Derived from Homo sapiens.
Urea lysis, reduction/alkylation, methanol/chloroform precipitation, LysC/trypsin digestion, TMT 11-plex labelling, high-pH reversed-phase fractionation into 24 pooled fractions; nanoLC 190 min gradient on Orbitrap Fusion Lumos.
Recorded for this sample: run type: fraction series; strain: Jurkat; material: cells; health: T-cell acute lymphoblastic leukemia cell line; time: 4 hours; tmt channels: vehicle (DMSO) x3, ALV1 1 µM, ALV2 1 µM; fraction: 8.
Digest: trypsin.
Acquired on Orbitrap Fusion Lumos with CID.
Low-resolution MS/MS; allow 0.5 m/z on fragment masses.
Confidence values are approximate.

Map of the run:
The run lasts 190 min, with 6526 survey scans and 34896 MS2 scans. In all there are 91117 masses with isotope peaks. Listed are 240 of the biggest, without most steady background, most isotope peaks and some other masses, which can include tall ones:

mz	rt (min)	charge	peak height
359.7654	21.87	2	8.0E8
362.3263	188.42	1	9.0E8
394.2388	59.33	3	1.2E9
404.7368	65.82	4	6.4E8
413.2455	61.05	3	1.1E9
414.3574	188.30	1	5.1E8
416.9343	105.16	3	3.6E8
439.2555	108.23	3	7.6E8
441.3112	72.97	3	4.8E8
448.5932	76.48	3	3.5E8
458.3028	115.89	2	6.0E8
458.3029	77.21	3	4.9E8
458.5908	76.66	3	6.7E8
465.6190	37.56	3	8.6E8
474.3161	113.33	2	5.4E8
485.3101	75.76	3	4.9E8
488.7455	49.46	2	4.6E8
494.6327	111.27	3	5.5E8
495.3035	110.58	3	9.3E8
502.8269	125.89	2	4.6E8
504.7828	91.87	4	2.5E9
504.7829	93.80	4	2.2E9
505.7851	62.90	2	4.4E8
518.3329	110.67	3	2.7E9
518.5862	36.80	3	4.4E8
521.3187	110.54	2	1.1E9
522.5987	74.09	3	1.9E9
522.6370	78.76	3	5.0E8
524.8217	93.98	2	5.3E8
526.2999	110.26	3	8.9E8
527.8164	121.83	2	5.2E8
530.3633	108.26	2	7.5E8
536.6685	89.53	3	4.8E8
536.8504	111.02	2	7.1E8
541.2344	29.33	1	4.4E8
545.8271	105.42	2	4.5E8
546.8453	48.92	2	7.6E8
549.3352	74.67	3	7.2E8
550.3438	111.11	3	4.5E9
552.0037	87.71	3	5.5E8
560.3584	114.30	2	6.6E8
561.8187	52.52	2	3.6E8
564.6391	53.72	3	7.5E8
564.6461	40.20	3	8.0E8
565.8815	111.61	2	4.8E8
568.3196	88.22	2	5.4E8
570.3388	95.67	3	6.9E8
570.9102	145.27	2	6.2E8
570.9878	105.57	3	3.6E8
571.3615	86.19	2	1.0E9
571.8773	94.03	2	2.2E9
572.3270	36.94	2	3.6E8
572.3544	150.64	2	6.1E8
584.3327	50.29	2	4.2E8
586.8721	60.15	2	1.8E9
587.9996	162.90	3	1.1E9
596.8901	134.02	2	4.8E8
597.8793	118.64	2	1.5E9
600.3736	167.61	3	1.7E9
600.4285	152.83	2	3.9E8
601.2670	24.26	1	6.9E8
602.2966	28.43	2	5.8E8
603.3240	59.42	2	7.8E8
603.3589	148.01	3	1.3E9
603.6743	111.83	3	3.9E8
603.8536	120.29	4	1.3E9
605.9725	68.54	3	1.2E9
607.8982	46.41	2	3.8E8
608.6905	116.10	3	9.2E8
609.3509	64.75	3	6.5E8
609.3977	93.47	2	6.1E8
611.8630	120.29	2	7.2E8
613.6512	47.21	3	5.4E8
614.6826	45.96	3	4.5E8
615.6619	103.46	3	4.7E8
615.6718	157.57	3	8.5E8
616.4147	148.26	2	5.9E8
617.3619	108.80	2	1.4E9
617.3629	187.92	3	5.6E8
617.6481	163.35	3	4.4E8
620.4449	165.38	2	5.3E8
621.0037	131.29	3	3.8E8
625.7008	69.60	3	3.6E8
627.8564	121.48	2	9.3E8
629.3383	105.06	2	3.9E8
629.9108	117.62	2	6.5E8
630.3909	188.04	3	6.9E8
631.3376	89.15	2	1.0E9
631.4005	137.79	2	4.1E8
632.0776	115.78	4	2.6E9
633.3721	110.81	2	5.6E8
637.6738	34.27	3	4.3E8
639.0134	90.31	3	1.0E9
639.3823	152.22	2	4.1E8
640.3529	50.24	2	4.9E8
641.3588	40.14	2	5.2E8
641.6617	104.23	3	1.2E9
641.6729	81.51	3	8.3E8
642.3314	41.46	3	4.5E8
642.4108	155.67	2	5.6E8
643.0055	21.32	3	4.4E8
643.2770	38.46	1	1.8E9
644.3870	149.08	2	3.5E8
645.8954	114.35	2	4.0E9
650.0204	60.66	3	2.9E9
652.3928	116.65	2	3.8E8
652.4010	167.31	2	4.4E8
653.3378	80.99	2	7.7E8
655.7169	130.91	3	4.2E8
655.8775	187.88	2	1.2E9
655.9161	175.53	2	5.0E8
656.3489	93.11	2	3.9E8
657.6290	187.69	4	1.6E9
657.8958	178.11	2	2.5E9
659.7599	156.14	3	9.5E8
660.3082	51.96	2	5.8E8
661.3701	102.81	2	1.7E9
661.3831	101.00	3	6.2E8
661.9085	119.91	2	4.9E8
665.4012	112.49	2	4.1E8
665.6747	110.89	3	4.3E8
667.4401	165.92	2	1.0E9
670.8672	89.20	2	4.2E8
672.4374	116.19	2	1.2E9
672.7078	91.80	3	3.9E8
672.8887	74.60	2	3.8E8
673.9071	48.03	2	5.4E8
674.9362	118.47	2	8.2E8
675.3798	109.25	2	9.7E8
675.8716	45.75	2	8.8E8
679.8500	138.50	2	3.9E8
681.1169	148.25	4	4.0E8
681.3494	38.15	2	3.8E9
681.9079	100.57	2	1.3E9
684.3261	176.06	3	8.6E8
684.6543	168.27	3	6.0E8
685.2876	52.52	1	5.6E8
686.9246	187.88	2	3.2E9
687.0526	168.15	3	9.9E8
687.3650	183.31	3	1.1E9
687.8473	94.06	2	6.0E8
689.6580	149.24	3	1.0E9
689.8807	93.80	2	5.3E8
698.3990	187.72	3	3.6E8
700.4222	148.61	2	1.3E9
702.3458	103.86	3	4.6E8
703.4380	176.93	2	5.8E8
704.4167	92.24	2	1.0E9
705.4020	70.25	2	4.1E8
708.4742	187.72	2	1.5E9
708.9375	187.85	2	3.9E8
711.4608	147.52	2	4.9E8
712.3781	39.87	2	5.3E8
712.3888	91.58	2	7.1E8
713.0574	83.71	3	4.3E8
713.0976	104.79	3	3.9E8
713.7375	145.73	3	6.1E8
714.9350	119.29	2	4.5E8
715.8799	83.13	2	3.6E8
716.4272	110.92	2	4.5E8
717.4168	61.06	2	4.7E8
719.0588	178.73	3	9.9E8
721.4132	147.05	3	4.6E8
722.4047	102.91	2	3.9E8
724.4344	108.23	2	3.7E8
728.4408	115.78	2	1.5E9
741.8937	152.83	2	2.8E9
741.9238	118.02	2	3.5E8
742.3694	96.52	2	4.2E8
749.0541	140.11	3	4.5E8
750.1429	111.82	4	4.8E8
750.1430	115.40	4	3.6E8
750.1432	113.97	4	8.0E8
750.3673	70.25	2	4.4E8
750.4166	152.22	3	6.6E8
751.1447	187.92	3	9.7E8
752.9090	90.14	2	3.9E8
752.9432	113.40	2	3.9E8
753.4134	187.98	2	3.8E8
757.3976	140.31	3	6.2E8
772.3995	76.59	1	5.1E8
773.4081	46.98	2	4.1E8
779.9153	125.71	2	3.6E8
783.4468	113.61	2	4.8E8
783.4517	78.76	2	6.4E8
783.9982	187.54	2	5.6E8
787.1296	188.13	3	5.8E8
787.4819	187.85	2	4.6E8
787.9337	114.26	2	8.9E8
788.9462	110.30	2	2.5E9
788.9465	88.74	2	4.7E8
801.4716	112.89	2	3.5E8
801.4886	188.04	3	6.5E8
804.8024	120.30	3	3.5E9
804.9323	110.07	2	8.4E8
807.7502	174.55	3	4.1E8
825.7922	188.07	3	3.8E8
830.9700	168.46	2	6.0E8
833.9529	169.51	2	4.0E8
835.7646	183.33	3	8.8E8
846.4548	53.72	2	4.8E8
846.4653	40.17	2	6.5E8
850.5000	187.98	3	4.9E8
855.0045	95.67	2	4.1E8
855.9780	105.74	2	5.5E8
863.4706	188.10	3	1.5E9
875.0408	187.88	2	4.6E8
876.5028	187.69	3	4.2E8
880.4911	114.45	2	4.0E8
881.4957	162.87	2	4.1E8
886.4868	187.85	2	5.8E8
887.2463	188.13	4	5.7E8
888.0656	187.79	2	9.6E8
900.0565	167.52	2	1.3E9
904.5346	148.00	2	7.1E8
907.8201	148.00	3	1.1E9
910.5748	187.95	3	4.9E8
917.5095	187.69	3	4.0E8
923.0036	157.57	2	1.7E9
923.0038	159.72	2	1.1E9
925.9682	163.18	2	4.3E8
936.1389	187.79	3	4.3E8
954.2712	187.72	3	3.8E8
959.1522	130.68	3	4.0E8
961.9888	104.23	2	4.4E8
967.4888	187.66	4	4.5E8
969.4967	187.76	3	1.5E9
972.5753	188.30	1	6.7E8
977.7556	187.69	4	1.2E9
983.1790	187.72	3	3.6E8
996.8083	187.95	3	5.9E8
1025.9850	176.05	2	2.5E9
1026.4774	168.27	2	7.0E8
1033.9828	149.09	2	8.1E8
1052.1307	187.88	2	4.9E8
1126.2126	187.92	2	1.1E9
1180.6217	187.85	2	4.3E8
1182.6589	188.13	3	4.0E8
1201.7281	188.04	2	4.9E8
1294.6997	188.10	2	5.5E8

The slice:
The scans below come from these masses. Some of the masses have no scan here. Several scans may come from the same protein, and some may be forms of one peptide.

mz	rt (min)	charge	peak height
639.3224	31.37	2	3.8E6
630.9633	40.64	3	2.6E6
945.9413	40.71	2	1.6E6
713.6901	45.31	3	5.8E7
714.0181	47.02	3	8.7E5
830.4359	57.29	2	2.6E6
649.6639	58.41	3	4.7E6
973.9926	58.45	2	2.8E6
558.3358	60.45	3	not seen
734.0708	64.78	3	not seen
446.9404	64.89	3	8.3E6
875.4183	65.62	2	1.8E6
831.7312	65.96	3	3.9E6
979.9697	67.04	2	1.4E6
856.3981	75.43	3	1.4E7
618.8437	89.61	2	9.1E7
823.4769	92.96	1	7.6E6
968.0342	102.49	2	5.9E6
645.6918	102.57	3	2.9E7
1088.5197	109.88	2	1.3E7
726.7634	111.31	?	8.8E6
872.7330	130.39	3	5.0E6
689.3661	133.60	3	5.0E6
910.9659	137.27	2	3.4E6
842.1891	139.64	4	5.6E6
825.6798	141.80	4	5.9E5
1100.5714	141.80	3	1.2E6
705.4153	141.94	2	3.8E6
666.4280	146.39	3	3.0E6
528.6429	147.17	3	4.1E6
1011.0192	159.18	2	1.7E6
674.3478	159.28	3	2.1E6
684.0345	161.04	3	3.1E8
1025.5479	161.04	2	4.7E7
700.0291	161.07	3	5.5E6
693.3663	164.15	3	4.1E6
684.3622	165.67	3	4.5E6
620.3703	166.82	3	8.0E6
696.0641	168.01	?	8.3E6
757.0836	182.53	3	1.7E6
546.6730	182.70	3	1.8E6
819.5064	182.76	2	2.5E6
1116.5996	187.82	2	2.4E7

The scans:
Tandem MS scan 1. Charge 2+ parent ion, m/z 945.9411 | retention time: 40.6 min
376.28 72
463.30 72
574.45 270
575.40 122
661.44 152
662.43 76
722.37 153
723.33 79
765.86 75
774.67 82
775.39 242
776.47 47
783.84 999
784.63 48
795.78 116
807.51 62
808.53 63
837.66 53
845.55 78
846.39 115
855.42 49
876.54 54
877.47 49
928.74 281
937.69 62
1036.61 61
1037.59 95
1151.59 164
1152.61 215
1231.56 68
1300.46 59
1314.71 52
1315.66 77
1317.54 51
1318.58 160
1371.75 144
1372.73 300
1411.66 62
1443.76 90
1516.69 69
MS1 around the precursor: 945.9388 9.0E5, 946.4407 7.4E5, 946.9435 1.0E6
Match: AETFAGYDC[Carbamidomethyl]TNSPTK[TMT6plex]
Estimated confidence: very strong, 99%
Alternatives: none found
Source protein: Rho guanine nucleotide exchange factor 18 (ARHGEF18, Q6ZSZ5)
Peak assignments: y1 376.28 | y3 574.45 | y4 661.44 | y5 775.39 | y6 876.54 | y7 1036.61 | y8 1151.59 | y9 1314.71 | y10 1371.75 | y12 2+ 795.78 | y13 2+ 846.39 | b8 855.42 | b12 1317.54 | b7-H2O 722.37 | b12-NH3 1300.46 | y3 M+1 575.40 | y4 M+1 662.43 | y5 M+1 776.47

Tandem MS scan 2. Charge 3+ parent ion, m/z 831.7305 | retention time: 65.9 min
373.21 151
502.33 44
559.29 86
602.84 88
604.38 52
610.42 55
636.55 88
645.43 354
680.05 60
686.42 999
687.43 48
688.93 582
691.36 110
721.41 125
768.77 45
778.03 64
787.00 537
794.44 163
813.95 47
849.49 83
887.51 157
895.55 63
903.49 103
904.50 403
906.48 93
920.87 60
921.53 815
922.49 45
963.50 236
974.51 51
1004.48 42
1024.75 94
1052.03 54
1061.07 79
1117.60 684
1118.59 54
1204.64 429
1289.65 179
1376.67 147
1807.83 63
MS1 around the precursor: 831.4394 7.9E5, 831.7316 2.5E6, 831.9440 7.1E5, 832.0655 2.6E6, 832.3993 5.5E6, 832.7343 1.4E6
Match: [TMT6plex]-SC[Carbamidomethyl]DELSPVSPTQGGYPSEPTR
Estimated confidence: very strong, 99%
Alternatives: none found
Source protein: Protein TANC2 (TANC2, Q9HCD6)
Peak assignments: y3 373.21 | y4 502.33 | y6 686.42 | y7 849.49 | y8 906.48 | y9 963.50 | y12 1289.65 | y12 2+ 645.43 | y13 1376.67 | y13 2+ 688.93 | y15 2+ 787.00 | b4 721.41 | b6 921.53 | b8 1117.60 | b8 2+ 559.29 | b9 1204.64 | b9 2+ 602.84 | b13 2+ 794.44 | b15 1807.83 | b15 2+ 904.50 | b18 2+ 1061.07 | y12-H2O 2+ 636.55 | y13-H2O 2+ 680.05 | y15-H2O 2+ 778.03 | b6-H2O 903.49 | b14-H2O 2+ 813.95 | b15-H2O 2+ 895.55 | b18-H2O 2+ 1052.03 | y6 M+1 687.43 | b6 M+1 922.49 | b8 M+1 1118.59

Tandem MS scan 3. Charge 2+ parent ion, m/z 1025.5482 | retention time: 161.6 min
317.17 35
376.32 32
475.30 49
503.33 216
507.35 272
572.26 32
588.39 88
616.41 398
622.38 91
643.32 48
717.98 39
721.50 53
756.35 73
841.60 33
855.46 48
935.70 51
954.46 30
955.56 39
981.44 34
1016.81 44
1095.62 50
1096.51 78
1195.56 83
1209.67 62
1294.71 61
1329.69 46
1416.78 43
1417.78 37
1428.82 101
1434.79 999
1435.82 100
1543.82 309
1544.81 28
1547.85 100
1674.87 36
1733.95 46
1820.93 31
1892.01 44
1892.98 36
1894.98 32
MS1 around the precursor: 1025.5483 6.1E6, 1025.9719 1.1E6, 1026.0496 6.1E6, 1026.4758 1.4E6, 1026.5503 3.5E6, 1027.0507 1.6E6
Match: [TMT6plex]-SWLPQNC[Carbamidomethyl]TLVDMK[TMT6plex]
Estimated confidence: very strong, 99%
Alternatives: none found
Source protein: Bifunctional phosphoribosylaminoimidazole carboxylase/phosphoribosylaminoimidazole succinocarboxamide synthetase (PAICS, P22234)
Peak assignments: y1 376.32 | y2 507.35 | y3 622.38 | y4 721.50 | y6 935.70 | y7 1095.62 | y8 1209.67 | y10 1434.79 | y10 2+ 717.98 | y11 1547.85 | y12 1733.95 | b1 317.17 | b2 503.33 | b3 616.41 | b5 841.60 | b6 955.56 | b9 1329.69 | b10 1428.82 | b11 1543.82 | b12 1674.87 | y10-H2O 1416.78 | a2 475.30 | a3 588.39 | precursor-H2O 2+ 1016.81 | y10 M+1 1435.82 | b11 M+1 1544.81

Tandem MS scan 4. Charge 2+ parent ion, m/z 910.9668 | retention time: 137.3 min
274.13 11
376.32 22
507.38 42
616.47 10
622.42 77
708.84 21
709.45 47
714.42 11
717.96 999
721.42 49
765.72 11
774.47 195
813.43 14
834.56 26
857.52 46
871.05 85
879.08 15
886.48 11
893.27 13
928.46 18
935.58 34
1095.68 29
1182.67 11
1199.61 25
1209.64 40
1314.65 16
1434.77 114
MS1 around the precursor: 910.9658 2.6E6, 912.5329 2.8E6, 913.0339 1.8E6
Against scan 3, the neutral mass is about 229.16 Da lighter. Shared peaks include that scan's y2, y3, y4, y6, y7, y8, y10 and y10 2+. Moved by the same mass: scan 3's b2 to 274.13, b10 to 1199.61, b11 to 1314.65.
Match: SWLPQNC[Carbamidomethyl]TLVDMK[TMT6plex]
Estimated confidence: very strong, 99%
Alternatives: none found
Source protein: Bifunctional phosphoribosylaminoimidazole carboxylase/phosphoribosylaminoimidazole succinocarboxamide synthetase (PAICS, P22234)
Peak assignments: y1 376.32 | y2 507.38 | y3 622.42 | y4 721.42 | y5 834.56 | y6 935.58 | y7 1095.68 | y8 1209.64 | y10 1434.77 | y10 2+ 717.96 | y11 2+ 774.47 | b2 274.13 | b7 886.48 | b10 1199.61 | b11 1314.65 | y10-H2O 2+ 708.84 | b6-NH3 709.45 | b10-NH3 1182.67

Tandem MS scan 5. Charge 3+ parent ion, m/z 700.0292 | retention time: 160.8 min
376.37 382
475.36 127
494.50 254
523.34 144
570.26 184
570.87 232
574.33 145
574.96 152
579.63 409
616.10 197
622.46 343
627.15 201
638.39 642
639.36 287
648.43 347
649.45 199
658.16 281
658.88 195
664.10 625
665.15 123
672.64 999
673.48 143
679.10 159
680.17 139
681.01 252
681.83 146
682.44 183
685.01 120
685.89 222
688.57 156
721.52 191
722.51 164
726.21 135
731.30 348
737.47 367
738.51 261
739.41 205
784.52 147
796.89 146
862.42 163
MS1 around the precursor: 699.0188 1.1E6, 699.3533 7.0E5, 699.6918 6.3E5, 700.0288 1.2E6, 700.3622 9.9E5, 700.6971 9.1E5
Match: [TMT6plex]-SW[Dioxidation]LPQNC[Carbamidomethyl]TLVDM[Oxidation]K[TMT6plex]
Estimated confidence: very weak, 35%
Alternatives: none found
Source protein: Bifunctional phosphoribosylaminoimidazole carboxylase/phosphoribosylaminoimidazole succinocarboxamide synthetase (PAICS, P22234), if the peptide is right
Peak assignments: y1 376.37 | y2 523.34 | y3 638.39 | y4 737.47 | y10 2+ 726.21 | b3 648.43 | b6 2+ 494.50 | b7 2+ 574.33 | b10 2+ 731.30 | b9-H2O 2+ 672.64 | y3 M+1 639.36

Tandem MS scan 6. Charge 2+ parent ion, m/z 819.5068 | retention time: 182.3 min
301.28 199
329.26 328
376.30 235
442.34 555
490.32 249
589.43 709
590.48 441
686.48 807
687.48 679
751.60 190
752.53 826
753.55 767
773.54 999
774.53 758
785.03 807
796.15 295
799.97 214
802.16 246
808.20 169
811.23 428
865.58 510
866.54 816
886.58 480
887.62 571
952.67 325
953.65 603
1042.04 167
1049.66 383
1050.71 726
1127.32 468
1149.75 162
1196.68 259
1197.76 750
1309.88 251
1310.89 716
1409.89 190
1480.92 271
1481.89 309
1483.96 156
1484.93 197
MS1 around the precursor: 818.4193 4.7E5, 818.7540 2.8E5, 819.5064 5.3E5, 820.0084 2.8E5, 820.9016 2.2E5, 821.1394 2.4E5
Match: [TMT6plex]-VLFYISPVNK[TMT6plex]
Estimated confidence: very strong, 99%
Alternatives: none found
Source protein: Late secretory pathway protein AVL9 homolog (AVL9, Q8NBF6)
Peak assignments: y1 376.30 | y2 490.32 | y4 686.48 | y5 773.54 | y6 886.58 | y7 1049.66 | y8 1196.68 | y9 1309.88 | b1 329.26 | b2 442.34 | b4 752.53 | b5 865.58 | b6 952.67 | a1 301.28 | y3 or b3 589.43

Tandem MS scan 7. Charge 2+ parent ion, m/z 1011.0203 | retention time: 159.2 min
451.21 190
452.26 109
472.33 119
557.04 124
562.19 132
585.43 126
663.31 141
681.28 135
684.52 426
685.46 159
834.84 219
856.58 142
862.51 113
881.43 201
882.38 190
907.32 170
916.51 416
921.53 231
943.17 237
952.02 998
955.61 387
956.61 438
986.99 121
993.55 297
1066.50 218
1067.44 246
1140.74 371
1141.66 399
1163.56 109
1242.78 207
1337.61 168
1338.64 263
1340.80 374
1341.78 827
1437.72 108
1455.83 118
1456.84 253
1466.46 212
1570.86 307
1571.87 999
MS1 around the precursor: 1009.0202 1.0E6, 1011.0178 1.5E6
Match: [TMT6plex]-EILVGDVGQTVDDPYAT
Estimated confidence: very strong, 99%
Alternatives: none found
Source protein: Cofilin-1 (CFL1, P23528)
Peak assignments: y4 451.21 | y6 681.28 | y8 881.43 | y10 1066.50 | y13 1337.61 | b2 472.33 | b3 585.43 | b4 684.52 | b6 856.58 | b7 955.61 | b9 1140.74 | b11 1340.80 | b12 1455.83 | b13 1570.86 | y6-H2O 663.31 | b4 M+1 685.46

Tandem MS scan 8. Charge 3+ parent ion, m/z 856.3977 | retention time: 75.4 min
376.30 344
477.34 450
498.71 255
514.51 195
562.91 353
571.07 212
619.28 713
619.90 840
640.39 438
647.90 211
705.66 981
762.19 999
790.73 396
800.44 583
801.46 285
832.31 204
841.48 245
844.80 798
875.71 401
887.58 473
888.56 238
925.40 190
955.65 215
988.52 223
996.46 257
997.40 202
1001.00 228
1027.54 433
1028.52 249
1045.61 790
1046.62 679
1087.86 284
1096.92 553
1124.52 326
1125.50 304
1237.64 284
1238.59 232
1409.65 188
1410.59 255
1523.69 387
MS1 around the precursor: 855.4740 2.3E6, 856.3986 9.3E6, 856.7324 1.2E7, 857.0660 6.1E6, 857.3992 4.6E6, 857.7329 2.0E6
Match: [TMT6plex]-C[Carbamidomethyl]SC[Carbamidomethyl]C[Carbamidomethyl]QAQLGDIGTSC[Carbamidomethyl]YTK[TMT6plex]
Estimated confidence: very strong, 99%
Alternatives: none found
Source protein: LIM domain transcription factor LMO4 (LMO4, P61968)
Peak assignments: y1 376.30 | y3 640.39 | y4 800.44 | y5 887.58 | y6 988.52 | y7 1045.61 | b5 925.40 | b6 996.46 | b6 2+ 498.71 | b7 1124.52 | b7 2+ 562.91 | b8 1237.64 | b9 2+ 647.90 | b10 1409.65 | b10 2+ 705.66 | b11 2+ 762.19 | b12 2+ 790.73 | b17 2+ 1096.92 | y7-H2O 1027.54 | b3-H2O 619.28 | b14-H2O 2+ 875.71 | b15-H2O 2+ 955.65 | y2 or b2 477.34 | y4 M+1 801.46 | y5 M+1 888.56 | b6 M+1 997.40 | b8 M+1 1238.59

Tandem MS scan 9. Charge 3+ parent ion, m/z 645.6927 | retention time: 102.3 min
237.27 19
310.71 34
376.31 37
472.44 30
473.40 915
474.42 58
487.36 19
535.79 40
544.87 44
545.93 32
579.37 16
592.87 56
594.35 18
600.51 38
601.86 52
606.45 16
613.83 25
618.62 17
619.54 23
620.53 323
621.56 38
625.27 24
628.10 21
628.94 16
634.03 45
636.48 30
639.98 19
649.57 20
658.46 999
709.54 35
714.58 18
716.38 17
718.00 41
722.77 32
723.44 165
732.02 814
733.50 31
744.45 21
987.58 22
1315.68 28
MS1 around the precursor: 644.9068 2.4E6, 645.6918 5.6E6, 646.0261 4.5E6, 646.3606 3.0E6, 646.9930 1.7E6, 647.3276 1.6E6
Match: [TMT6plex]-EQLGSDQTNLFPK[TMT6plex]
Estimated confidence: very strong, 99%
Alternatives: none found
Source protein: Late secretory pathway protein AVL9 homolog (AVL9, Q8NBF6)
Peak assignments: y1 376.31 | y2 473.40 | y3 620.53 | y3 2+ 310.71 | y4 733.50 | b2 487.36 | b3 600.51 | b5 744.45 | b7 987.58 | b8 2+ 544.87 | b9 2+ 601.86 | b10 1315.68 | b10 2+ 658.46 | b11 2+ 732.02 | b8-H2O 2+ 535.79 | b9-H2O 2+ 592.87 | b10-H2O 2+ 649.57 | y2 M+1 474.42 | y3 M+1 621.56

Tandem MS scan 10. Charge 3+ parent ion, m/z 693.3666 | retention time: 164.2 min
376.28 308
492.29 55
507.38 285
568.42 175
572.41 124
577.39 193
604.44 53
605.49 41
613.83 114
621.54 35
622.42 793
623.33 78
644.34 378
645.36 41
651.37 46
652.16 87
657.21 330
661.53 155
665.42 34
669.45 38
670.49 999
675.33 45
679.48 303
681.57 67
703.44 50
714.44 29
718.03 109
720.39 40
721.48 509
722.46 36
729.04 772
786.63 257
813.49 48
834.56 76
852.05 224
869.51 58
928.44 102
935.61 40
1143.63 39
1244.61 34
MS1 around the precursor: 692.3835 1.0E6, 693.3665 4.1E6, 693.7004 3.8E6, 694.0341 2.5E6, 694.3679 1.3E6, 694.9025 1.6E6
Compared with scan 3, this peptide measures about 28.00 Da heavier. Recurring here: scan 3's y1, y2, y3, y4, y6 and y10 2+. Moved by the same mass: that scan's b3 to 644.34, b5 to 869.51.
Match: [TMT6plex]-S[Formyl]WLPQNC[Carbamidomethyl]TLVDMK[TMT6plex]
Estimated confidence: strong, 85%
Alternatives: none found
Source protein: Bifunctional phosphoribosylaminoimidazole carboxylase/phosphoribosylaminoimidazole succinocarboxamide synthetase (PAICS, P22234)
Peak assignments: y1 376.28 | y2 507.38 | y3 622.42 | y4 721.48 | y5 834.56 | y6 935.61 | y9 2+ 669.45 | y10 2+ 718.03 | b3 644.34 | b5 869.51 | b6 2+ 492.29 | b7 1143.63 | b7 2+ 572.41 | b8 1244.61 | b9 2+ 679.48 | b10 2+ 729.04 | b11 2+ 786.63 | b12 2+ 852.05 | y3-H2O 604.44 | y4-H2O 703.44 | b8-H2O 2+ 613.83 | b9-H2O 2+ 670.49 | y3 M+1 623.33 | b3 M+1 645.36 | y4 M+1 722.46

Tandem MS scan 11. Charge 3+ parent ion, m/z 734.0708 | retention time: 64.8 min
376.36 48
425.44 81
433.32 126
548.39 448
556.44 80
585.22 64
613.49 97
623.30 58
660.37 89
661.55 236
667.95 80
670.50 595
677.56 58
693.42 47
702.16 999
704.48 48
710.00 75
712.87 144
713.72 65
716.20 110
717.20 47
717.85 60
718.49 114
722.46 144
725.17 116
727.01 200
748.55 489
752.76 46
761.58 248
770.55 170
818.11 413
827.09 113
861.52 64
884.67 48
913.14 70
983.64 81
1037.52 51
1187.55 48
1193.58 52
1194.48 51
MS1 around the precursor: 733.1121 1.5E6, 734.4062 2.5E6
Match: [TMT6plex]-IHSSSEIQNNISLN[Deamidated]GK[TMT6plex]
Estimated confidence: very strong, 99%
Alternatives: none found
Source protein: Protein TANC2 (TANC2, Q9HCD6)
Peak assignments: y1 376.36 | y2 433.32 | y3 548.39 | y4 661.55 | y5 748.55 | b7 983.64 | b8 2+ 556.44 | b9 2+ 613.49 | b10 2+ 670.50 | b11 2+ 727.01 | b12 2+ 770.55 | b13 2+ 827.09 | b14 2+ 884.67 | b15 2+ 913.14 | b12-H2O 2+ 761.58

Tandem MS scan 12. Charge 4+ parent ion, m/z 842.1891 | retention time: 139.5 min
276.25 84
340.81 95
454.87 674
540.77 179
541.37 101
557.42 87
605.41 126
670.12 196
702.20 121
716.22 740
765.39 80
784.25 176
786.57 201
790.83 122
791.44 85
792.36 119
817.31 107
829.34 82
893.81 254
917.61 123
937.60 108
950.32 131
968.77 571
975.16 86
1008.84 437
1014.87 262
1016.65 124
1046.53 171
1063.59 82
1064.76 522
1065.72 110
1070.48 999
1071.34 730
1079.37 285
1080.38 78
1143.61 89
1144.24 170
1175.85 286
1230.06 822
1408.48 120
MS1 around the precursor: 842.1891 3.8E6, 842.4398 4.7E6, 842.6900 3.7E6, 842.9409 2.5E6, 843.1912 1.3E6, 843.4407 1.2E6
Match: [TMT6plex]-LTLTQMVGK[TMT6plex]PEELEEEGDVEEGYRR
Estimated confidence: very strong, 99%
Alternatives: none found
Source protein: DNA repair endonuclease XPF (ERCC4, Q92889)
Peak assignments: y4 2+ 276.25 | y5 2+ 340.81 | y7 2+ 454.87 | y9 2+ 540.77 | y10 2+ 605.41 | y11 2+ 670.12 | y13 2+ 790.83 | y16 2+ 968.77 | y17 3+ 765.39 | y18 2+ 1175.85 | y18 3+ 784.25 | y19 3+ 817.31 | y22 3+ 937.60 | y23 3+ 975.16 | y24 3+ 1008.84 | b3 557.42 | b5 786.57 | b6 917.61 | b7 1016.65 | b9 2+ 716.22 | b11 2+ 829.34 | b12 2+ 893.81 | b13 2+ 950.32 | b14 2+ 1014.87 | b15 2+ 1079.37 | b16 2+ 1143.61 | b18 2+ 1230.06 | b21 2+ 1408.48 | b24 3+ 1064.76 | y6-NH3 792.36 | y9-NH3 1063.59 | b15-H2O 2+ 1070.48

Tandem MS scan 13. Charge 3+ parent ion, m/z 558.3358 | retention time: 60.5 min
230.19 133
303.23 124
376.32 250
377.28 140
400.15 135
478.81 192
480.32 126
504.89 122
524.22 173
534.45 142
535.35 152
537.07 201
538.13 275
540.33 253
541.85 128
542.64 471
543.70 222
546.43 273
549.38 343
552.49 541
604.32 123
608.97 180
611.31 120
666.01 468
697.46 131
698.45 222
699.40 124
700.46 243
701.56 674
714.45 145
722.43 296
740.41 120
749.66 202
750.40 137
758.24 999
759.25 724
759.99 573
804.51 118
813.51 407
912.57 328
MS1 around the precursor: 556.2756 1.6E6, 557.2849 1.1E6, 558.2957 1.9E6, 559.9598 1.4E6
Match: [TMT6plex]-K[TMT6plex]GPQSLFNAPR
Estimated confidence: very strong, 99%
Alternatives: none found
Source protein: 28S rRNA (cytosine(4447)-C(5))-methyltransferase (NOP2, P46087)
Peak assignments: y5 604.32 | y7 804.51 | b5 2+ 478.81 | b7 2+ 608.97 | b8 2+ 666.01 | b9 2+ 701.56 | b10 2+ 750.40 | precursor-H2O 3+ 552.49

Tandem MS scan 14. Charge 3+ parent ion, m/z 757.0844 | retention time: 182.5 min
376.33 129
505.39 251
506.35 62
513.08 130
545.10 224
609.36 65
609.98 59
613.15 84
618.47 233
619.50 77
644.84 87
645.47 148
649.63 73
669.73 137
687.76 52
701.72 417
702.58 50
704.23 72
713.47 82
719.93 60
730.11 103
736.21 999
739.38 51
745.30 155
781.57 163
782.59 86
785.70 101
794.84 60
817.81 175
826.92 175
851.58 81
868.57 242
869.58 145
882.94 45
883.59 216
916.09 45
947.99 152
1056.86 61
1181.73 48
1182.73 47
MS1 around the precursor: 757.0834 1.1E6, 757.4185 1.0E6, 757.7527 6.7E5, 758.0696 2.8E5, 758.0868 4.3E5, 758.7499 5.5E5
Match: [TMT6plex]-RLPVM[Oxidation]MDEALSYLEK[TMT6plex]
Estimated confidence: weak, 55%
Alternatives: [TMT6plex]-RLPVMM[Oxidation]DEALSYLEK[TMT6plex] (weak, 40%)
Source protein: Dolichyl-phosphate beta-glucosyltransferase (ALG5, Q9Y673)
Peak assignments (best match): y1 376.33 | y2 505.39 | y3 618.47 | y4 781.57 | y5 868.57 | y8 1181.73 | b7 2+ 545.10 | b8 2+ 609.36 | b9 2+ 644.84 | b10 2+ 701.72 | b11 2+ 745.30 | b12 2+ 826.92 | b13 2+ 882.94 | b14 2+ 947.99 | y5-NH3 851.58 | b11-H2O 2+ 736.21 | y2 M+1 506.35 | y3 M+1 619.50 | y4 M+1 782.59 | y5 M+1 869.58

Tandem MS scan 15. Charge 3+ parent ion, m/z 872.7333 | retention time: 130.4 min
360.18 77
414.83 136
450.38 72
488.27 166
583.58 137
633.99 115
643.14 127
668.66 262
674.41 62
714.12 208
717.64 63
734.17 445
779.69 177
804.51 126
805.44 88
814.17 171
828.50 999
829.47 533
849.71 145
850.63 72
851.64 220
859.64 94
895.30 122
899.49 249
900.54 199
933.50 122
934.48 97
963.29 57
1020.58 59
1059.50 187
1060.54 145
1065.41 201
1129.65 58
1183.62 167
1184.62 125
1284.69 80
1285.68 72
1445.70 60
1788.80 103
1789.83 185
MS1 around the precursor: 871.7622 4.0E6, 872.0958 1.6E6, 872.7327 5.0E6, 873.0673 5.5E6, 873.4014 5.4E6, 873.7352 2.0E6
Match: [TMT6plex]-ESPNFESYTC[Carbamidomethyl]LC[Carbamidomethyl]APGWQGQR
Estimated confidence: very strong, 99%
Alternatives: none found
Source protein: Neurogenic locus notch homolog protein 2 (NOTCH2, Q04721)
Peak assignments: y3 360.18 | y4 488.27 | y5 674.41 | y7 828.50 | y7 2+ 414.83 | y8 899.49 | y8 2+ 450.38 | y9 1059.50 | y12 2+ 717.64 | y19 2+ 1129.65 | b5 804.51 | b6 933.50 | b7 1020.58 | b8 1183.62 | b9 1284.69 | b9 2+ 643.14 | b11 2+ 779.69 | b12 2+ 859.64 | b13 1788.80 | b13 2+ 895.30 | b16 2+ 1065.41 | b10-H2O 2+ 714.12 | y7 M+1 829.47 | y9 M+1 1060.54 | b8 M+1 1184.62 | b9 M+1 1285.68

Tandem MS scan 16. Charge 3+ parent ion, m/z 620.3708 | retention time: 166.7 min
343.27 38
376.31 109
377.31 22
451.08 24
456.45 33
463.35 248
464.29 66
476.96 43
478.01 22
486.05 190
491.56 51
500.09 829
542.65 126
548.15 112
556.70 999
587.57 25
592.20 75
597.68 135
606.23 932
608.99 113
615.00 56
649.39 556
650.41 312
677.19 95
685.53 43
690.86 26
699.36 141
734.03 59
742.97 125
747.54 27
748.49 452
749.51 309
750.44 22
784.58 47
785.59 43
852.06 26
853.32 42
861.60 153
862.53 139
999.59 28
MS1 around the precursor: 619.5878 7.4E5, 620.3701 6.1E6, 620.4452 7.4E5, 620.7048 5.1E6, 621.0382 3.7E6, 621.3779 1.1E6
Match: [TMT6plex]-IFGLSNHLVWSK[TMT6plex]
Estimated confidence: very strong, 99%
Alternatives: none found
Source protein: Bifunctional phosphoribosylaminoimidazole carboxylase/phosphoribosylaminoimidazole succinocarboxamide synthetase (PAICS, P22234)
Peak assignments: y1 376.31 | y2 463.35 | y3 649.39 | y4 748.49 | y5 861.60 | y10 2+ 685.53 | b1 343.27 | b5 747.54 | b9 2+ 606.23 | b10 2+ 699.36 | y6 2+ or b7 2+ 500.09 | b8 2+ or y7 2+ 556.70 | y1 M+1 377.31 | y2 M+1 464.29 | y3 M+1 650.41

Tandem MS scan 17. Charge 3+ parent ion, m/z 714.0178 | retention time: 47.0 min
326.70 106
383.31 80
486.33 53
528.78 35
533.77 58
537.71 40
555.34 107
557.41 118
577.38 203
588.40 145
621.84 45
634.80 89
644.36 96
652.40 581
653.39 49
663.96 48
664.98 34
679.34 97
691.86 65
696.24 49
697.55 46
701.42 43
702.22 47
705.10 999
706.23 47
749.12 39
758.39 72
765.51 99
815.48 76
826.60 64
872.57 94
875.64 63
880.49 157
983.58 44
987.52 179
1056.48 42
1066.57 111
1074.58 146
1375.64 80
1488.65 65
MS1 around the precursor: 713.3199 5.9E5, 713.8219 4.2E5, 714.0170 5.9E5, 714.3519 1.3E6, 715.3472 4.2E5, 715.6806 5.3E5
Match: [TMT6plex]-AGGAASGGGGN[Deamidated]SWDLPGSHVR
Estimated confidence: very strong, 99%
Alternatives: none found
Source protein: Ribose-5-phosphate isomerase (RPIA, P49247)
Peak assignments: y5 555.34 | y6 652.40 | y6 2+ 326.70 | y7 765.51 | y7 2+ 383.31 | y8 880.49 | y9 1066.57 | y9 2+ 533.77 | y10 2+ 577.38 | y11 2+ 634.80 | y13 2+ 691.86 | y15 2+ 749.12 | b4 486.33 | b5 557.41 | b6 644.36 | b7 701.42 | b8 758.39 | b9 815.48 | b10 872.57 | b11 987.52 | b12 1074.58 | b12 2+ 537.71 | b14 1375.64 | b15 1488.65 | b20 2+ 983.58 | b12-H2O 1056.48 | b13-H2O 2+ 621.84 | b14-H2O 2+ 679.34 | y6 M+1 653.39

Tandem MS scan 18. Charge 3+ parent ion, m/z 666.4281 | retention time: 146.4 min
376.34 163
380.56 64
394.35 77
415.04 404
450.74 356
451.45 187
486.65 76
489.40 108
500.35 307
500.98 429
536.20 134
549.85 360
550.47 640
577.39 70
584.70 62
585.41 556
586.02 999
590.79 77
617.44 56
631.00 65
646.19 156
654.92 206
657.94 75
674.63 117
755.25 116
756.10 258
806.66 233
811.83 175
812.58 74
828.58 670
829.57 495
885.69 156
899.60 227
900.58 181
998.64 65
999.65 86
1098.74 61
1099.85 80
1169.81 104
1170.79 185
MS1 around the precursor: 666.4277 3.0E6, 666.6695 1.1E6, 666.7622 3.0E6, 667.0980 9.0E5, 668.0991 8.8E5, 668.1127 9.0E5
Match: [TMT6plex]-PLHPLLVVAPNQLK[TMT6plex]
Estimated confidence: strong, 90%
Alternatives: none found
Peak assignments: y1 376.34 | y2 489.40 | y3 617.44 | y5 828.58 | y5 2+ 415.04 | y6 899.60 | y7 998.64 | b3 577.39 | b5 2+ 394.35 | b7 999.65 | b8 1098.74 | b9 1169.81 | b9 2+ 585.41 | b12 2+ 755.25 | b13 2+ 811.83 | b6 2+ or y6 2+ 450.74

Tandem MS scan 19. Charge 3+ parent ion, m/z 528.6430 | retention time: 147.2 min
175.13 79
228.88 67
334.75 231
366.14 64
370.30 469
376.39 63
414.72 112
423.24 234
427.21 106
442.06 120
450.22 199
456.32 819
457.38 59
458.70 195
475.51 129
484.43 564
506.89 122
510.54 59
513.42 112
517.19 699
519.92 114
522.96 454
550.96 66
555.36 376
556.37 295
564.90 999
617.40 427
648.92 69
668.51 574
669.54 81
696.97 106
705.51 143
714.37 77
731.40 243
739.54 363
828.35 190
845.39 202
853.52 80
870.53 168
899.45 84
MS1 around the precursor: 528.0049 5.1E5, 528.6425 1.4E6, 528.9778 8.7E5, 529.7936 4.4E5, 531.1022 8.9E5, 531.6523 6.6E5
Match: [TMT6plex]-LVILANN[Deamidated]C[Carbamidomethyl]PALR
Estimated confidence: strong, 95%
Alternatives: none found
Source protein: Large ribosomal subunit protein eL30 (RPL30, P62888)
Peak assignments: y1 175.13 | y4 456.32 | y4 2+ 228.88 | y6 731.40 | y6 2+ 366.14 | y7 845.39 | y7 2+ 423.24 | y8 2+ 458.70 | b3 555.36 | b4 668.51 | b4 2+ 334.75 | b5 739.54 | b5 2+ 370.30 | b6 853.52 | b6 2+ 427.21 | b8 2+ 564.90 | b10 2+ 648.92 | b11 2+ 705.51 | y6-NH3 714.37 | y7-NH3 828.35 | y8-NH3 899.45 | precursor-H2O 3+ 522.96 | y4 M+1 457.38 | b4 M+1 669.54

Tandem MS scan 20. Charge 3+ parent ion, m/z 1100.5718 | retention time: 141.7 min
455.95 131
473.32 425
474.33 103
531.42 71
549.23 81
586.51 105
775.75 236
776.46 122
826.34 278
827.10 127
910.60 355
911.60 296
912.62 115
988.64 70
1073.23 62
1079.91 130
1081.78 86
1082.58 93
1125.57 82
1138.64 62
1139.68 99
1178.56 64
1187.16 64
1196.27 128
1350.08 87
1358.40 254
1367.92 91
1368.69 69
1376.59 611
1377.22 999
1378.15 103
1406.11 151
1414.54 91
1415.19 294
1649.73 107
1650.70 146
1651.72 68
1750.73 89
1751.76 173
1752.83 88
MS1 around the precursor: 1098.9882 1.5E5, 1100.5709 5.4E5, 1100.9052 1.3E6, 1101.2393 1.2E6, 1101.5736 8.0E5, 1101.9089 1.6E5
Match: FSNSIPQSQTGNSETATPTNVDLPQVIPK[TMT6plex]
Estimated confidence: strong, 90%
Alternatives: none found
Source protein: 28S rRNA (cytosine(4447)-C(5))-methyltransferase (NOP2, P46087)
Peak assignments: y2 473.32 | y3 586.51 | y6 910.60 | y6 2+ 455.95 | y8 1138.64 | y12 2+ 775.75 | y24 2+ 1376.59 | b5 549.23 | b16 1649.73 | b17 1750.73 | b21 2+ 1081.78 | b27 2+ 1414.54 | b5-H2O 531.42 | y2 M+1 474.33

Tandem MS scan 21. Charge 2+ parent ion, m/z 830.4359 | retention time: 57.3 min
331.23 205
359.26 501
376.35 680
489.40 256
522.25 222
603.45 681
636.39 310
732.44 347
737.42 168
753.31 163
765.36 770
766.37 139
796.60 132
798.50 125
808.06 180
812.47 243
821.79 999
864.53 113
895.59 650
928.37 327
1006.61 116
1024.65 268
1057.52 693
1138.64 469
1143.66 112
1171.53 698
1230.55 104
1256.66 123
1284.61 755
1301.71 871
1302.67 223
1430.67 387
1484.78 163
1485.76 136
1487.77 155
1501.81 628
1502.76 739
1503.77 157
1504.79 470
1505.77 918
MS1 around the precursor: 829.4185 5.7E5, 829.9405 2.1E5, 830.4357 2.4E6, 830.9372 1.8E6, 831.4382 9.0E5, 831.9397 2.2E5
Match: [TMT6plex]-EYNEYENIK[TMT6plex]
Estimated confidence: very strong, 99%
Alternatives: none found
Source protein: Zinc finger protein Aiolos (IKZF3, Q9UKT9)
Peak assignments: y1 376.35 | y2 489.40 | y3 603.45 | y4 732.44 | y5 895.59 | y6 1024.65 | y7 1138.64 | y8 1301.71 | b1 359.26 | b2 522.25 | b3 636.39 | b4 765.36 | b5 928.37 | b6 1057.52 | b7 1171.53 | b8 1284.61 | y6-H2O 1006.61 | a1 331.23 | a4 737.42 | a8 1256.66 | precursor-H2O 2+ 821.79 | b4 M+1 766.37 | y8 M+1 1302.67

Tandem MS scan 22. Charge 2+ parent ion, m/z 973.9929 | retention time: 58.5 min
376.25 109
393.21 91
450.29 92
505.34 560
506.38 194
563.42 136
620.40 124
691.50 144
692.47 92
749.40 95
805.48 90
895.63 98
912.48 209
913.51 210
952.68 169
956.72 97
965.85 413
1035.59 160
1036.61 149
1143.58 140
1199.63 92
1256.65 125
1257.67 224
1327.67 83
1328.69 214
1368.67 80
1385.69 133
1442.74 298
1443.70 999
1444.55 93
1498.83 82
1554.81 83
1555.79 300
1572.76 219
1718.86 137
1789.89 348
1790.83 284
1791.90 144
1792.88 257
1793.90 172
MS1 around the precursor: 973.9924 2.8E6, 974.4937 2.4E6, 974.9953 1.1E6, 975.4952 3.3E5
Match: [TMT6plex]-YGLQNTEYEDEK[TMT6plex]
Estimated confidence: very strong, 99%
Alternatives: none found
Source protein: Angiogenic factor with G patch and FHA domains 1 (AGGF1, Q8N302)
Peak assignments: y1 376.25 | y2 505.34 | y3 620.40 | y4 749.40 | y5 912.48 | y8 1256.65 | y11 1554.81 | b1 393.21 | b2 450.29 | b3 563.42 | b4 691.50 | b5 805.48 | b7 1035.59 | b9 1327.67 | b10 1442.74 | precursor-NH3 2+ 965.85 | y2 M+1 506.38

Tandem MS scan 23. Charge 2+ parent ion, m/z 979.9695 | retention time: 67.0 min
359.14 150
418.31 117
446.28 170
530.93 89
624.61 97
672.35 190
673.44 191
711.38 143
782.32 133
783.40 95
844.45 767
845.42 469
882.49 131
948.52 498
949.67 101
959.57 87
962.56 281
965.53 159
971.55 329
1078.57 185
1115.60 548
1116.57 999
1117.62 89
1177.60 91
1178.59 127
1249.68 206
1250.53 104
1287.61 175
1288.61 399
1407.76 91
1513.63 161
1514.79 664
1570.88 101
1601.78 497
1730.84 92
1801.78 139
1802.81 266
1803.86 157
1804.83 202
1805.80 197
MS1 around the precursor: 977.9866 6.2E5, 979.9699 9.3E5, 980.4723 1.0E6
Match: [TMT6plex]-ESPEGDSFVASAYASGR
Estimated confidence: very strong, 99%
Alternatives: none found
Source protein: Protein naked cuticle homolog 2 (NKD2, Q969F2)
Peak assignments: y8 782.32 | y11 1115.60 | y13 1287.61 | y15 1513.63 | b1 359.14 | b2 446.28 | b4 672.35 | b6 844.45 | b8 1078.57 | b9 1177.60 | a2 418.31 | y7 or b5-H2O 711.38 | b6 M+1 845.42

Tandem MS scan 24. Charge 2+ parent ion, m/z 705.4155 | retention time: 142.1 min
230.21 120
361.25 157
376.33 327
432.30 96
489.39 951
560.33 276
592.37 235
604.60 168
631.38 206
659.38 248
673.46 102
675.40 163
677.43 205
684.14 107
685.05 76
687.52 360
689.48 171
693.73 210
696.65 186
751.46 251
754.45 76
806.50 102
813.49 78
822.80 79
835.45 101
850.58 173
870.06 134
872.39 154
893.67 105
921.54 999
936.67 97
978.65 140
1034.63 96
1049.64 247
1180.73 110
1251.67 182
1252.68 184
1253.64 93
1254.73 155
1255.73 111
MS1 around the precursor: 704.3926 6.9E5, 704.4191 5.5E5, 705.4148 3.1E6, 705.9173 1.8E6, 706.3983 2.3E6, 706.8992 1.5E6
Match: [TMT6plex]-MAQVFDLK[TMT6plex]
Estimated confidence: very strong, 99%
Alternatives: none found
Source protein: 1-phosphatidylinositol 3-phosphate 5-kinase (PIKFYVE, Q9Y2I7)
Peak assignments: y1 376.33 | y2 489.39 | y3 604.60 | y4 751.46 | y5 850.58 | y6 978.65 | y7 1049.64 | b1 361.25 | b2 432.30 | b3 560.33 | b4 659.38 | b5 806.50 | b6 921.54 | b7 1034.63 | a4 631.38 | precursor-H2O 2+ 696.65

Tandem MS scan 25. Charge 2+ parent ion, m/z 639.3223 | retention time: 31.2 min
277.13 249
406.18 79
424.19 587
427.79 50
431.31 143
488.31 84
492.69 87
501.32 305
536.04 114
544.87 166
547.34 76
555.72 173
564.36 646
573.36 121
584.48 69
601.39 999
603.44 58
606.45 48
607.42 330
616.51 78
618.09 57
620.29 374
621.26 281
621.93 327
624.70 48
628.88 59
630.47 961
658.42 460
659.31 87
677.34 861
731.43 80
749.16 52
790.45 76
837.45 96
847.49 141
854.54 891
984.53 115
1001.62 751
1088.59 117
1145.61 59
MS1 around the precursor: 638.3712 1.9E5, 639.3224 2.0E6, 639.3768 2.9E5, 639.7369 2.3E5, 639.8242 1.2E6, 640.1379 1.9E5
Match: [TMT6plex]-SNGLGPVM[Oxidation]SGN
Estimated confidence: very strong, 99%
Alternatives: none found
Source protein: Bifunctional phosphoribosylaminoimidazole carboxylase/phosphoribosylaminoimidazole succinocarboxamide synthetase (PAICS, P22234)
Peak assignments: y3 277.13 | y4 424.19 | y6 620.29 | y7 677.34 | y8 790.45 | y9 847.49 | b2 431.31 | b3 488.31 | b4 601.39 | b5 658.42 | b7 854.54 | b8 1001.62 | b9 1088.59 | b10 1145.61 | y4-H2O 406.18 | b4-NH3 584.48 | b7-NH3 837.45 | b8-NH3 984.53 | a4 573.36 | precursor-H2O 2+ 630.47

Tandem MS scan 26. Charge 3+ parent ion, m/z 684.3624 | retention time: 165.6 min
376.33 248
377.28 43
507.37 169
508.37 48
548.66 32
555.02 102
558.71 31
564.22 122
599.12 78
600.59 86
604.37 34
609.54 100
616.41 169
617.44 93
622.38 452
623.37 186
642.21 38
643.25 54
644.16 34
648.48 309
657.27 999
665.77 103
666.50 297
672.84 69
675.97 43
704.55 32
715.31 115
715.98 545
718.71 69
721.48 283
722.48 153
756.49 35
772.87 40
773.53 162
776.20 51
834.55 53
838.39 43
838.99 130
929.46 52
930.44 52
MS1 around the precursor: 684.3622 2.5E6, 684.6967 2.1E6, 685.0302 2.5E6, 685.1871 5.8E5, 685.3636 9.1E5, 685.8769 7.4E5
Against scan 3, the neutral mass is about 0.98 Da heavier. The peaks in common include scan 3's b3, y1, y2, y3 and y4.
Match: [TMT6plex]-SWLPQN[Deamidated]C[Carbamidomethyl]TLVDMK[TMT6plex]
Estimated confidence: moderate, 75%
Alternatives: [TMT6plex]-SWLPQ[Deamidated]NC[Carbamidomethyl]TLVDMK[TMT6plex] (very weak, 20%)
Source protein: Bifunctional phosphoribosylaminoimidazole carboxylase/phosphoribosylaminoimidazole succinocarboxamide synthetase (PAICS, P22234)
Peak assignments (best match): y1 376.33 | y2 507.37 | y3 622.38 | y4 721.48 | y5 834.55 | b3 616.41 | b8 2+ 609.54 | b9 2+ 665.77 | b10 2+ 715.31 | b11 2+ 772.87 | b12 2+ 838.39 | y3-H2O 604.37 | b8-H2O 2+ 600.59 | y1 M+1 377.28 | y2 M+1 508.37 | y3 M+1 623.37 | y4 M+1 722.48

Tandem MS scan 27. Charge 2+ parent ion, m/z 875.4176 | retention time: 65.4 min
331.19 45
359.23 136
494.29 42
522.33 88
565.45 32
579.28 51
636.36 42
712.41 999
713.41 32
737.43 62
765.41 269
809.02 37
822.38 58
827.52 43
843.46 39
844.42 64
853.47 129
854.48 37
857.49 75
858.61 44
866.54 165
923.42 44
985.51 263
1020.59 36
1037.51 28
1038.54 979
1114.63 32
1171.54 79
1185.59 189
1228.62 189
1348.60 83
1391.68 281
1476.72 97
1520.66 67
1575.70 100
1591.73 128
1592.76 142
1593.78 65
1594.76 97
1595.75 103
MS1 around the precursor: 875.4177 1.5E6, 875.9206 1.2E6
Match: [TMT6plex]-EYGGEGTDFYQVR
Estimated confidence: very strong, 99%
Alternatives: none found
Source protein: Intraflagellar transport protein 172 homolog (IFT172, Q9UG01)
Peak assignments: y4 565.45 | y5 712.41 | y6 827.52 | y8 985.51 | y9 1114.63 | y10 1171.54 | y11 1228.62 | y12 1391.68 | b1 359.23 | b2 522.33 | b3 579.28 | b4 636.36 | b5 765.41 | b6 822.38 | b7 923.42 | b8 1038.54 | b9 1185.59 | b10 1348.60 | b11 1476.72 | b12 1575.70 | b8-H2O 1020.59 | a1 331.19 | a2 494.29 | a5 737.43 | precursor-H2O 2+ 866.54 | y5 M+1 713.41

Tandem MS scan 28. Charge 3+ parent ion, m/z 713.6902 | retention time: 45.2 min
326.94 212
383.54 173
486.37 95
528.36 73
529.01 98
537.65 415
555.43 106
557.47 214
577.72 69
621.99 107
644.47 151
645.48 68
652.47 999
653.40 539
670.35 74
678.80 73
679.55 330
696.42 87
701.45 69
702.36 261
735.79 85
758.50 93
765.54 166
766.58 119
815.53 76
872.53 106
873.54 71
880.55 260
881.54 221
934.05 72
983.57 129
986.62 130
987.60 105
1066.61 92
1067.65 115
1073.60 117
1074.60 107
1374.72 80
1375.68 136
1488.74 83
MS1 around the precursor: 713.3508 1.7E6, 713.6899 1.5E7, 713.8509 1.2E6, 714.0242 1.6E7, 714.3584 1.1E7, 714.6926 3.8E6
Relative to scan 17, the neutral mass is about 0.98 Da lighter. The peaks in common include that scan's y5, y6, y6 2+, y7, y7 2+, y8, y9 and y10 2+.
Match: [TMT6plex]-AGGAASGGGGNSWDLPGSHVR
Estimated confidence: very strong, 99%
Alternatives: none found
Source protein: Ribose-5-phosphate isomerase (RPIA, P49247)
Peak assignments: y5 555.43 | y6 652.47 | y6 2+ 326.94 | y7 765.54 | y7 2+ 383.54 | y8 880.55 | y9 1066.61 | y10 2+ 577.72 | b4 486.37 | b5 557.47 | b6 644.47 | b7 701.45 | b8 758.50 | b9 815.53 | b10 872.53 | b11 986.62 | b12 1073.60 | b12 2+ 537.65 | b14 1374.72 | b14-H2O 2+ 678.80 | b6 M+1 645.48 | y6 M+1 653.40 | b10 M+1 873.54

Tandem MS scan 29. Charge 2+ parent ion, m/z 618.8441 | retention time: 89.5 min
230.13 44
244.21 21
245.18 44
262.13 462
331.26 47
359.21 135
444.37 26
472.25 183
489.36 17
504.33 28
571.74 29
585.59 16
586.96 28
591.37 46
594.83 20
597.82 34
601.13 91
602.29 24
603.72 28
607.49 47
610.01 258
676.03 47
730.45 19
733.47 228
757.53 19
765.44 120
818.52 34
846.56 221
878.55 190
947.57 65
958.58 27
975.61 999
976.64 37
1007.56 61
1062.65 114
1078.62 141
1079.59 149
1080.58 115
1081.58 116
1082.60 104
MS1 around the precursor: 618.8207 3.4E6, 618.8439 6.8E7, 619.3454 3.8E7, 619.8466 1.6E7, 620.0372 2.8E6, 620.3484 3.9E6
Match: [TMT6plex]-ELFNLESR
Estimated confidence: very strong, 99%
Alternatives: none found
Source protein: Protein Mis18-alpha (MIS18A, Q9NYP9)
Peak assignments: y2 262.13 | y4 504.33 | y6 765.44 | y7 878.55 | b1 359.21 | b2 472.25 | b4 733.47 | b5 846.56 | b6 975.61 | b7 1062.65 | y2-H2O 244.21 | y2-NH3 245.18 | b6-NH3 958.58 | a1 331.26 | a2 444.37 | a3 591.37 | a5 818.52 | a6 947.57 | precursor-H2O 2+ 610.01 | b6 M+1 976.64

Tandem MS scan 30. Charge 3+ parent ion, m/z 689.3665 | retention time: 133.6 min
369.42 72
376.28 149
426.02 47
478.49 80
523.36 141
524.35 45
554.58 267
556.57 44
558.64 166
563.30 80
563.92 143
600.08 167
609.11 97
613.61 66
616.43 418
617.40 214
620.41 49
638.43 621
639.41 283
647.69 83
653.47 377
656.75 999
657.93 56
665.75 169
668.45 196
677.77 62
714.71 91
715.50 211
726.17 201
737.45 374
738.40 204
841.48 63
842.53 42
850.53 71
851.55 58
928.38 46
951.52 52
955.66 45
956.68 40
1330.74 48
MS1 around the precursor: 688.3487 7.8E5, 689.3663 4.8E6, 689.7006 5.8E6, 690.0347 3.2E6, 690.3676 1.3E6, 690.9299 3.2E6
Relative to scan 3, the neutral mass is about 16.00 Da heavier. The peaks in common include that scan's b3, b5, b6 and y1. Moved by the same mass, divided by the ion's charge: that scan's y2 to 523.36, y3 to 638.43, y4 to 737.45, y6 to 951.52, y10 2+ to 726.17.
Match: [TMT6plex]-SWLPQNC[Carbamidomethyl]TLVDM[Oxidation]K[TMT6plex]
Estimated confidence: very strong, 99%
Alternatives: none found
Source protein: Bifunctional phosphoribosylaminoimidazole carboxylase/phosphoribosylaminoimidazole succinocarboxamide synthetase (PAICS, P22234)
Peak assignments: y1 376.28 | y2 523.36 | y3 638.43 | y4 737.45 | y4 2+ 369.42 | y5 850.53 | y5 2+ 426.02 | y6 951.52 | y7 2+ 556.57 | y8 2+ 613.61 | y10 2+ 726.17 | b3 616.43 | b5 841.48 | b6 955.66 | b6 2+ 478.49 | b7 2+ 558.64 | b8 2+ 609.11 | b9 2+ 665.75 | b10 2+ 714.71 | y3-H2O 620.41 | y9-H2O 2+ 668.45 | b8-H2O 2+ 600.08 | b9-H2O 2+ 656.75 | y2 M+1 524.35 | b3 M+1 617.40 | y3 M+1 639.41 | y4 M+1 738.40 | b5 M+1 842.53

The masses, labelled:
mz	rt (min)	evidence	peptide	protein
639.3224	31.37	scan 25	[TMT6plex]-SNGLGPVM[Oxidation]SGN	PAICS
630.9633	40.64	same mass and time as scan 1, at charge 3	AETFAGYDC[Carbamidomethyl]TNSPTK[TMT6plex]	ARHGEF18
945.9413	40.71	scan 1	AETFAGYDC[Carbamidomethyl]TNSPTK[TMT6plex]	ARHGEF18
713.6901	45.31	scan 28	[TMT6plex]-AGGAASGGGGNSWDLPGSHVR	RPIA
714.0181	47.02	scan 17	[TMT6plex]-AGGAASGGGGN[Deamidated]SWDLPGSHVR	RPIA
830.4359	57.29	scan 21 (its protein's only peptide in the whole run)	[TMT6plex]-EYNEYENIK[TMT6plex]	IKZF3 (rests on one peptide)
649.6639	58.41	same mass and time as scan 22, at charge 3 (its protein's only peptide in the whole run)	[TMT6plex]-YGLQNTEYEDEK[TMT6plex]	AGGF1 (rests on one peptide)
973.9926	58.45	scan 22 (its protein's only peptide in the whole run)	[TMT6plex]-YGLQNTEYEDEK[TMT6plex]	AGGF1 (rests on one peptide)
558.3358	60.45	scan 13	[TMT6plex]-K[TMT6plex]GPQSLFNAPR	NOP2
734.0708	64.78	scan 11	[TMT6plex]-IHSSSEIQNNISLN[Deamidated]GK[TMT6plex]	TANC2
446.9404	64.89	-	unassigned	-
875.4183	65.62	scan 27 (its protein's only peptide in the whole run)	[TMT6plex]-EYGGEGTDFYQVR	IFT172 (rests on one peptide)
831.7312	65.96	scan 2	[TMT6plex]-SC[Carbamidomethyl]DELSPVSPTQGGYPSEPTR	TANC2
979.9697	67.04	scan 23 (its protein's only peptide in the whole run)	[TMT6plex]-ESPEGDSFVASAYASGR	NKD2 (rests on one peptide)
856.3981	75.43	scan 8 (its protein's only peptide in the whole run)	[TMT6plex]-C[Carbamidomethyl]SC[Carbamidomethyl]C[Carbamidomethyl]QAQLGDIGTSC[Carbamidomethyl]YTK[TMT6plex]	LMO4 (rests on one peptide)
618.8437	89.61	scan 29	[TMT6plex]-ELFNLESR	MIS18A
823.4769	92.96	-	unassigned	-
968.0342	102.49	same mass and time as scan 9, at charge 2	[TMT6plex]-EQLGSDQTNLFPK[TMT6plex]	AVL9
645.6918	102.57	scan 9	[TMT6plex]-EQLGSDQTNLFPK[TMT6plex]	AVL9
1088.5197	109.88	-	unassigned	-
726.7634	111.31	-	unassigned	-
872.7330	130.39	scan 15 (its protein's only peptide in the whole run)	[TMT6plex]-ESPNFESYTC[Carbamidomethyl]LC[Carbamidomethyl]APGWQGQR	NOTCH2 (rests on one peptide)
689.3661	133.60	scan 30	[TMT6plex]-SWLPQNC[Carbamidomethyl]TLVDM[Oxidation]K[TMT6plex]	PAICS
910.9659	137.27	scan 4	SWLPQNC[Carbamidomethyl]TLVDMK[TMT6plex]	PAICS
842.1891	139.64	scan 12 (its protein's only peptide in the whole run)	[TMT6plex]-LTLTQMVGK[TMT6plex]PEELEEEGDVEEGYRR	ERCC4 (rests on one peptide)
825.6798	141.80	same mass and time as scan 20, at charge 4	FSNSIPQSQTGNSETATPTNVDLPQVIPK[TMT6plex]	NOP2
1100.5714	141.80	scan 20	FSNSIPQSQTGNSETATPTNVDLPQVIPK[TMT6plex]	NOP2
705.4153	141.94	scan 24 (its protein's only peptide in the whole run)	[TMT6plex]-MAQVFDLK[TMT6plex]	PIKFYVE (rests on one peptide)
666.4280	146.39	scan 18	[TMT6plex]-PLHPLLVVAPNQLK[TMT6plex]	-
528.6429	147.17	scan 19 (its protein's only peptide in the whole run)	[TMT6plex]-LVILANN[Deamidated]C[Carbamidomethyl]PALR	RPL30 (rests on one peptide)
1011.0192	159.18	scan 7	[TMT6plex]-EILVGDVGQTVDDPYAT	CFL1
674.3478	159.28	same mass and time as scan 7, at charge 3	[TMT6plex]-EILVGDVGQTVDDPYAT	CFL1
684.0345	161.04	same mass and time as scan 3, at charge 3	[TMT6plex]-SWLPQNC[Carbamidomethyl]TLVDMK[TMT6plex]	PAICS
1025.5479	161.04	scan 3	[TMT6plex]-SWLPQNC[Carbamidomethyl]TLVDMK[TMT6plex]	PAICS
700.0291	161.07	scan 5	[TMT6plex]-SW[Dioxidation]LPQNC[Carbamidomethyl]TLVDM[Oxidation]K[TMT6plex] (only a guess)	PAICS, if the peptide is right
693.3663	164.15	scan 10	[TMT6plex]-S[Formyl]WLPQNC[Carbamidomethyl]TLVDMK[TMT6plex]	PAICS
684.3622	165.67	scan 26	[TMT6plex]-SWLPQN[Deamidated]C[Carbamidomethyl]TLVDMK[TMT6plex] (site uncertain)	PAICS
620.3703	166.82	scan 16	[TMT6plex]-IFGLSNHLVWSK[TMT6plex]	PAICS
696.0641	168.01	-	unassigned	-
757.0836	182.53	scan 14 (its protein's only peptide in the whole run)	[TMT6plex]-RLPVM[Oxidation]MDEALSYLEK[TMT6plex] (site uncertain)	ALG5 (rests on one peptide)
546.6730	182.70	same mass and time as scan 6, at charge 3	[TMT6plex]-VLFYISPVNK[TMT6plex]	AVL9
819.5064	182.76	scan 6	[TMT6plex]-VLFYISPVNK[TMT6plex]	AVL9
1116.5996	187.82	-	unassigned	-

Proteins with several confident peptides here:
- Scans 2 and 11: 2 peptides of Protein TANC2 (TANC2, Q9HCD6). These scans cover residues 618-633 and 1819-1839 of its 1990 residues.
- Scans 3, 4, 10, 16, 25, 26 and 30: 3 peptides of Bifunctional phosphoribosylaminoimidazole carboxylase/phosphoribosylaminoimidazole succinocarboxamide synthetase (PAICS, P22234). These scans cover residues 179-191, 332-342 and 390-401 of its 425 residues. Scan 5 may belong here too.
- Scans 6 and 9: 2 peptides of Late secretory pathway protein AVL9 homolog (AVL9, Q8NBF6). These scans cover residues 204-213 and 348-360 of its 648 residues.
- Scans 13 and 20: 2 peptides of 28S rRNA (cytosine(4447)-C(5))-methyltransferase (NOP2, P46087). These scans cover residues 92-102 and 587-615 of its 812 residues.